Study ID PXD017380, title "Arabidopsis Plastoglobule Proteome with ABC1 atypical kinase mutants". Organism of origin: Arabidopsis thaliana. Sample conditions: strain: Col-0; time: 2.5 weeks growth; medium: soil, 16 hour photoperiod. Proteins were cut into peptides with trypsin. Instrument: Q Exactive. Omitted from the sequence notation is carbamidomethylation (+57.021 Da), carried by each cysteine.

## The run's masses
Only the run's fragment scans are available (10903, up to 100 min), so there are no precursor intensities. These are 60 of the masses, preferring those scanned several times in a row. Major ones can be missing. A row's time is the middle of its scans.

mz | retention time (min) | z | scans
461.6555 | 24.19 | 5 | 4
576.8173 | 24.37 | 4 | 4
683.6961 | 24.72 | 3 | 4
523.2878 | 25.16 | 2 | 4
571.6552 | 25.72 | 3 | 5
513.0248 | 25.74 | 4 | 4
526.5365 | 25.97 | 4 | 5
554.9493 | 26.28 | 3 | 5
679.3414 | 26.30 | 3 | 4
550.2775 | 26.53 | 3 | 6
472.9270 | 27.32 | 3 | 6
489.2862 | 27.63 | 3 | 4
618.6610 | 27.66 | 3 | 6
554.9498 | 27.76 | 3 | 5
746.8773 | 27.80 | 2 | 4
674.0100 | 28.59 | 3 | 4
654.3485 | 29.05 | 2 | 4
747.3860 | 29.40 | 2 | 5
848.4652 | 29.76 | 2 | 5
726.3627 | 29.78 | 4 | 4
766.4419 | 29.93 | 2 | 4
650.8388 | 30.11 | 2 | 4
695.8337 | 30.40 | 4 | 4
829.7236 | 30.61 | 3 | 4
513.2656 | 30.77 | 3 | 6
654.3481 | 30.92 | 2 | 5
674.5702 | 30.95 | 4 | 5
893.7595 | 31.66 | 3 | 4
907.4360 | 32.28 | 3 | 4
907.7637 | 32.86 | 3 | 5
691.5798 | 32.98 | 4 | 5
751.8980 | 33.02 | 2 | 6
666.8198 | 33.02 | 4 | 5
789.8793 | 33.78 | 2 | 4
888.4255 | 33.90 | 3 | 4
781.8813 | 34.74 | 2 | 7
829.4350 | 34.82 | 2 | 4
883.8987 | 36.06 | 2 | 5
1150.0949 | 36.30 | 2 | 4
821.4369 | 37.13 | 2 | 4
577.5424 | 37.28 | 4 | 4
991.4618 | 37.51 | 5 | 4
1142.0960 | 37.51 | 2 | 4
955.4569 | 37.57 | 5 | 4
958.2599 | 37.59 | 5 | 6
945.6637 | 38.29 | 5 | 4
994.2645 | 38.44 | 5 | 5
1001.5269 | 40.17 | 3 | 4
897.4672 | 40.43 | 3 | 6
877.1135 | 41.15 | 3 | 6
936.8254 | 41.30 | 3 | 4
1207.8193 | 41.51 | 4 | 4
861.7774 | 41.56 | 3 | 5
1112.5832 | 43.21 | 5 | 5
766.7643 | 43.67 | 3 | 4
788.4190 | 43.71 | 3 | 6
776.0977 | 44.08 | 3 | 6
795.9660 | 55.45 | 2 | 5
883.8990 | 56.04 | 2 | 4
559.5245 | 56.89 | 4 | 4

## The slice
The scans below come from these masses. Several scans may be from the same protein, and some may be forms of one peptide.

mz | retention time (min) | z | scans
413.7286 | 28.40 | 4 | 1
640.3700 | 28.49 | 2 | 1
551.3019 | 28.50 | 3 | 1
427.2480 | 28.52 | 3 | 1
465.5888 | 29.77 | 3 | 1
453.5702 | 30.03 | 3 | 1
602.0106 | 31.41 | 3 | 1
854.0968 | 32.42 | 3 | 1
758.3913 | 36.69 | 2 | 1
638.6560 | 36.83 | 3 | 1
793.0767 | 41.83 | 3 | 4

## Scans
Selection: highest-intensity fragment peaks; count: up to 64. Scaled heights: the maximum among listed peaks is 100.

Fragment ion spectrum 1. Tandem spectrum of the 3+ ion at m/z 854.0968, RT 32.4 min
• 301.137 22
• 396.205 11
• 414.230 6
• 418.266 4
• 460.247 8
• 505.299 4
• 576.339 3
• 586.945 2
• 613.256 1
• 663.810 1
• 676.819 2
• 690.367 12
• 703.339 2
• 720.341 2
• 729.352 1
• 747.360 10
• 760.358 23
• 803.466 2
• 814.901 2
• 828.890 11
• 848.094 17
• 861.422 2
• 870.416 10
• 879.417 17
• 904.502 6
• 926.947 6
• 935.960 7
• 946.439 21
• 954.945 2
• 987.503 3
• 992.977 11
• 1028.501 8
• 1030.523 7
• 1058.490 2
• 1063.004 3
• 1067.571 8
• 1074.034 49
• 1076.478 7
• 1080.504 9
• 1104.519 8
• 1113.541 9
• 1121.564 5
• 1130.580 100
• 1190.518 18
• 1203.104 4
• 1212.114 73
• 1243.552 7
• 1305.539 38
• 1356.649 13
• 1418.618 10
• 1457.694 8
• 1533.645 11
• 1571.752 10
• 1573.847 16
Candidate sequences:
  HYISSTAERDGYLYTINASTLGK 99%
Source protein: PsbP domain-containing protein 5, chloroplastic (PPD5, P82715)
Ions assigned: 396.205 -> b3-H2O | 418.266 -> y4 | 505.299 -> y5 | 576.339 -> y6 | 690.367 -> y7 | 747.360 -> b13^2 | 760.358 -> b7 | 803.466 -> y8 | 828.890 -> b14^2 | 848.094 -> parent-H2O^3 | 870.416 -> b15-H2O^2 | 879.417 -> b15^2 | 904.502 -> y9 | 926.947 -> b16-H2O^2 | 935.960 -> b16^2 | 992.977 -> b17^2 | 1028.501 -> b18^2 | 1030.523 -> y19^2 | 1063.004 -> b19-H2O^2 | 1067.571 -> y10 | 1074.034 -> y20^2 | 1113.541 -> b20-H2O^2 | 1121.564 -> y21-H2O^2 | 1130.580 -> y21^2 | 1203.104 -> y22-H2O^2 | 1212.114 -> y22^2
Probably co-isolated: ATDIDDEWGQDGVER/2 at m/z 853.37, with 703.339 -> y6 | 946.439 -> y8 | 1190.518 -> y10 | 1305.539 -> y11 | 1418.618 -> y12 | 1533.645 -> y13

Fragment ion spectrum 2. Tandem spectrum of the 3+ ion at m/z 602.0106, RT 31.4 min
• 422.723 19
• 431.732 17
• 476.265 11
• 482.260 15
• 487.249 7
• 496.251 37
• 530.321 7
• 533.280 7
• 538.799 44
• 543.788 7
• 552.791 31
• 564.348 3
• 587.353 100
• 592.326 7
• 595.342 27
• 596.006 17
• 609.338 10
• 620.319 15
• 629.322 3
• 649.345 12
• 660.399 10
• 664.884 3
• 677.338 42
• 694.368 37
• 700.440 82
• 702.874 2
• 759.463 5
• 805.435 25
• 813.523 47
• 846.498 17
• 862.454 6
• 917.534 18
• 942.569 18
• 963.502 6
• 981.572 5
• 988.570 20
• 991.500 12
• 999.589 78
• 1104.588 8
Candidate sequences:
  GRYVGSGKGELIGEILR 99%
Source protein: Thioredoxin-like protein CDSP32, chloroplastic (CDSP32, Q9SGS4)
Ions assigned: 422.723 -> b9-H2O^2 | 431.732 -> b9^2 | 476.265 -> b4 | 487.249 -> b10-H2O^2 | 496.251 -> b10^2 | 533.280 -> b5 | 543.788 -> b11-H2O^2 | 552.791 -> b11^2 | 564.348 -> y10^2 | 587.353 -> y5 | 592.326 -> a6 | 596.006 -> parent-H2O^3 | 609.338 -> b12^2 | 620.319 -> b6 | 649.345 -> a7 | 664.884 -> y13^2 | 677.338 -> b7 | 700.440 -> y6 | 805.435 -> b8 | 813.523 -> y7 | 862.454 -> b9 | 942.569 -> y8 | 963.502 -> a10 | 981.572 -> y9-H2O | 991.500 -> b10 | 999.589 -> y9 | 1104.588 -> b11
Probably co-isolated: NTAASVGEITLK/2 at m/z 602.33, with 660.399 -> y6 | 759.463 -> y7 | 846.498 -> y8 | 917.534 -> y9 | 988.570 -> y10

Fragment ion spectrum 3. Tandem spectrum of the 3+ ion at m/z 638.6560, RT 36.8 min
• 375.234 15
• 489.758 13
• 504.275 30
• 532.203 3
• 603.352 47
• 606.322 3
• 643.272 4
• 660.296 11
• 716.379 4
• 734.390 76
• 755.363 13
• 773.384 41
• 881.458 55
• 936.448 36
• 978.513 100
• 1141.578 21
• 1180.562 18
Candidate sequences:
  SDQSNKIYPFMVELSR 99%
Source protein: Thioredoxin-like protein CDSP32, chloroplastic (CDSP32, Q9SGS4)
Ions assigned: 375.234 -> y3 | 489.758 -> y8^2 | 504.275 -> y4 | 532.203 -> b5 | 603.352 -> y5 | 643.272 -> b6-NH3 | 660.296 -> b6 | 716.379 -> y6-H2O | 734.390 -> y6 | 755.363 -> b7-H2O | 773.384 -> b7 | 881.458 -> y7 | 936.448 -> b8 | 978.513 -> y8 | 1141.578 -> y9 | 1180.562 -> b10

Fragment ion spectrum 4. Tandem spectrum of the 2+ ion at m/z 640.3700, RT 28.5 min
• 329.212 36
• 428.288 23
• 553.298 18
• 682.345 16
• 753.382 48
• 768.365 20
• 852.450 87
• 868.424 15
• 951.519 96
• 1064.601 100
Candidate sequences:
  SKLVVAEFATSK 99%
Source protein: Thioredoxin-like protein CDSP32, chloroplastic (CDSP32, Q9SGS4)
Ions assigned: 428.288 -> b4 | 553.298 -> y5 | 682.345 -> y6 | 753.382 -> y7 | 852.450 -> y8 | 951.519 -> y9 | 1064.601 -> y10

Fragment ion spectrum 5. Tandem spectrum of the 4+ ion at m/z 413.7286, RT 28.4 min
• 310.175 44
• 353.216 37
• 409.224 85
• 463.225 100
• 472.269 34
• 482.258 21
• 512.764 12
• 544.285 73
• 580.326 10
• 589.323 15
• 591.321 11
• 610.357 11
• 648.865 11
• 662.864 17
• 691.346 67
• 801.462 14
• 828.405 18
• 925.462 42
Candidate sequences:
  EKIEKVPHFSFYK 99%
Source protein: Thioredoxin-like protein CDSP32, chloroplastic (CDSP32, Q9SGS4)
Ions assigned: 310.175 -> y2 | 353.216 -> b3-H2O | 409.224 -> parent-H2O^4 | 463.225 -> y7^2 | 472.269 -> b8-H2O^2 | 482.258 -> b4-H2O | 512.764 -> y8^2 | 544.285 -> y4 | 589.323 -> b10-H2O^2 | 610.357 -> b5-H2O | 662.864 -> b11-H2O^2 | 691.346 -> y5 | 828.405 -> y6 | 925.462 -> y7

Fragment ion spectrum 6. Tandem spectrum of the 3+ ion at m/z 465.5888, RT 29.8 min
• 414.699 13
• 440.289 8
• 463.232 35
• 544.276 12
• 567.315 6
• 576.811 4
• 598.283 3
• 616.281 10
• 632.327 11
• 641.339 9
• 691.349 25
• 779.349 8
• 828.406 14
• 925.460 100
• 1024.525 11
Relative to scan 5, this peptide measures about 257.14 Da lighter. Recurring here: scan 5's y4, y5, y6, y7 and y7^2.
Candidate sequences:
  IEKVPHFSFYK 99%
Source protein: Thioredoxin-like protein CDSP32, chloroplastic (CDSP32, Q9SGS4)
Ions assigned: 414.699 -> y6^2 | 463.232 -> y7^2 | 544.276 -> y4 | 576.811 -> y9^2 | 632.327 -> y10-H2O^2 | 641.339 -> y10^2 | 691.349 -> y5 | 779.349 -> int. PHFSFY | 828.406 -> y6 | 925.460 -> y7 | 1024.525 -> y8

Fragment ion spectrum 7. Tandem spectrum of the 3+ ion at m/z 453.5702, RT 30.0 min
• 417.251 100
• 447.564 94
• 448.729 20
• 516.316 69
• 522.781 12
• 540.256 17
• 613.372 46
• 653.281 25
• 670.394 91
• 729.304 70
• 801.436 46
Candidate sequences:
  QWDKMGPVLER 99%
Source protein: PsbP domain-containing protein 5, chloroplastic (PPD5, P82715)
Ions assigned: 417.251 -> y3 | 447.564 -> parent-H2O^3 | 516.316 -> y4 | 522.781 -> y9^2 | 540.256 -> b4-H2O | 613.372 -> y5 | 670.394 -> y6 | 729.304 -> b6-NH3 | 801.436 -> y7

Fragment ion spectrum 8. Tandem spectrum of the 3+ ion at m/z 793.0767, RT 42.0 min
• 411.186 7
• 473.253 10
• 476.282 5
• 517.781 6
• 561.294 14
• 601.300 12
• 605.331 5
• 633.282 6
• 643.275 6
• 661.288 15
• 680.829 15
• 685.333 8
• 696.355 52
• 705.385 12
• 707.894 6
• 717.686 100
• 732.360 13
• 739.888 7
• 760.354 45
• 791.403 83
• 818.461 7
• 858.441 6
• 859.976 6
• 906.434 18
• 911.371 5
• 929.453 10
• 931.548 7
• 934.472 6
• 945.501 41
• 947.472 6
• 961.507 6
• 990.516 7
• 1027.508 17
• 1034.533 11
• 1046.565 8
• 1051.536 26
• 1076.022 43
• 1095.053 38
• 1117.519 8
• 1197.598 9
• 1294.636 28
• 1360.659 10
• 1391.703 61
Candidate sequences:
  LLPPTDSYVPPYKDPWRFW 90%
Source protein: PsbP domain-containing protein 5, chloroplastic (PPD5, P82715)
Ions assigned: 601.300 -> int. PPYKD | 661.288 -> int. PPTDSY | 696.355 -> y10^2 | 717.686 -> y17^3 | 791.403 -> y5 | 906.434 -> y6 | 1027.508 -> y16^2 | 1034.533 -> y7 | 1076.022 -> y17^2 | 1197.598 -> y8 | 1294.636 -> y9 | 1391.703 -> y10

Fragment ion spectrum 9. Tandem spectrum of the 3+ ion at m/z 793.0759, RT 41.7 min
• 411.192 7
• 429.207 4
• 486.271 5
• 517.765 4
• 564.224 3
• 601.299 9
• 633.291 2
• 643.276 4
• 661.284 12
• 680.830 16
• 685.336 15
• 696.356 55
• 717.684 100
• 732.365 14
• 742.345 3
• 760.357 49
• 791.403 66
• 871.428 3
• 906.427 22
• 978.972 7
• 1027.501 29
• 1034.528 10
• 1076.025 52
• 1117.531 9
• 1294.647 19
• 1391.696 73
Same precursor as scan 8 and at about the same time. Shared peaks include that scan's y6, y7, y9, y10, y10^2, y16^2, y17^2 and y17^3.
Candidate sequences:
  LLPPTDSYVPPYKDPWRFW 90%
Source protein: PsbP domain-containing protein 5, chloroplastic (PPD5, P82715)
Ions assigned: 411.192 -> int. PPTD | 486.271 -> int. PPYK | 517.765 -> y7^2 | 601.299 -> int. PPYKD | 661.284 -> int. PPTDSY | 685.336 -> y16^3 | 696.356 -> y10^2 | 717.684 -> y17^3 | 791.403 -> y5 | 906.427 -> y6 | 978.972 -> y15^2 | 1027.501 -> y16^2 | 1034.528 -> y7 | 1076.025 -> y17^2 | 1294.647 -> y9 | 1391.696 -> y10

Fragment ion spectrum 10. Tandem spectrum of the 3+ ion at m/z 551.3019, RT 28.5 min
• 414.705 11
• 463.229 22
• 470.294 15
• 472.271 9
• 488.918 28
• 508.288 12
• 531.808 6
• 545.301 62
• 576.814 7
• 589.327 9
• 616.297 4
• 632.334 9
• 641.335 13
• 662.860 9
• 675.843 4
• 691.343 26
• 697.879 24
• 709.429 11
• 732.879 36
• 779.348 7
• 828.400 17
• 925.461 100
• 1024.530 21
The same neutral mass as scan 5, in a different charge state and at about the same time. Recurring here: scan 5's y5, y6, y7 and y7^2.
Candidate sequences:
  EKIEKVPHFSFYK 99%
Source protein: Thioredoxin-like protein CDSP32, chloroplastic (CDSP32, Q9SGS4)
Ions assigned: 414.705 -> y6^2 | 463.229 -> y7^2 | 472.271 -> b8-H2O^2 | 508.288 -> y12^3 | 545.301 -> parent-H2O^3 | 576.814 -> y9^2 | 589.327 -> b10-H2O^2 | 632.334 -> y10-H2O^2 | 641.335 -> y10^2 | 662.860 -> b11-H2O^2 | 691.343 -> y5 | 697.879 -> y11^2 | 709.429 -> b6-H2O | 779.348 -> int. PHFSFY | 828.400 -> y6 | 925.461 -> y7 | 1024.530 -> y8

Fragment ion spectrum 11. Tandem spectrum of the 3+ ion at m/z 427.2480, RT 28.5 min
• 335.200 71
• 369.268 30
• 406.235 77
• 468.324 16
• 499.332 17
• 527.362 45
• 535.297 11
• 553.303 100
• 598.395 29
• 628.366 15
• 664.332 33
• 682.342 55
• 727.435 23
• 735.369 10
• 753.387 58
The same neutral mass as scan 4, at another charge and at about the same time. The peaks in common include that scan's y5, y6 and y7.
Candidate sequences:
  SKLVVAEFATSK 90%
Source protein: Thioredoxin-like protein CDSP32, chloroplastic (CDSP32, Q9SGS4)
Ions assigned: 335.200 -> y3 | 406.235 -> y4 | 527.362 -> b5 | 535.297 -> y5-H2O | 553.303 -> y5 | 598.395 -> b6 | 664.332 -> y6-H2O | 682.342 -> y6 | 727.435 -> b7 | 735.369 -> y7-H2O | 753.387 -> y7

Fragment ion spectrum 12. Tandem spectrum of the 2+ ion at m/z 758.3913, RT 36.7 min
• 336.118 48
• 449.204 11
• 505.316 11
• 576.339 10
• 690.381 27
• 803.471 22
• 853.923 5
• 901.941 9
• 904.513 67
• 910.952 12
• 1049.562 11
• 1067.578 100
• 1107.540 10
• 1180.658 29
Against scan 1, this peptide measures about 1044.50 Da lighter. Shared peaks include scan 1's y6, y7, y8, y9 and y10.
Candidate sequences:
  DGYLYTINASTLGK 90%
Source protein: PsbP domain-containing protein 5, chloroplastic (PPD5, P82715)
Ions assigned: 336.118 -> b3 | 449.204 -> b4 | 576.339 -> y6 | 690.381 -> y7 | 803.471 -> y8 | 904.513 -> y9 | 1049.562 -> y10-H2O | 1067.578 -> y10 | 1180.658 -> y11

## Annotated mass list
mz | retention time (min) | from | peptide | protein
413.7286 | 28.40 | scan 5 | EKIEKVPHFSFYK | CDSP32
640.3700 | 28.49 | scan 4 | SKLVVAEFATSK | CDSP32
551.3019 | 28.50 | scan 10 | EKIEKVPHFSFYK | CDSP32
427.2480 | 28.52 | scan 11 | SKLVVAEFATSK | CDSP32
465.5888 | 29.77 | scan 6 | IEKVPHFSFYK | CDSP32
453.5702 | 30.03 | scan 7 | QWDKMGPVLER | PPD5
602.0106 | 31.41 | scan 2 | GRYVGSGKGELIGEILR | CDSP32
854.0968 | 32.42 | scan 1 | HYISSTAERDGYLYTINASTLGK | PPD5
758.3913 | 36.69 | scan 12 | DGYLYTINASTLGK | PPD5
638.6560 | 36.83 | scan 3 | SDQSNKIYPFMVELSR | CDSP32
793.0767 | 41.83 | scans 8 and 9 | LLPPTDSYVPPYKDPWRFW | PPD5

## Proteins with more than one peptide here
- Scans 1, 7, 8, 9 and 12: 4 peptides of PsbP domain-containing protein 5, chloroplastic (PPD5, P82715). These scans cover residues 239-272 and 279-297 of its 297 residues.
- Scans 2, 3, 4, 5, 6, 10 and 11: 5 peptides of Thioredoxin-like protein CDSP32, chloroplastic (CDSP32, Q9SGS4). These scans cover residues 93-120, 145-157 and 278-294 of its 302 residues.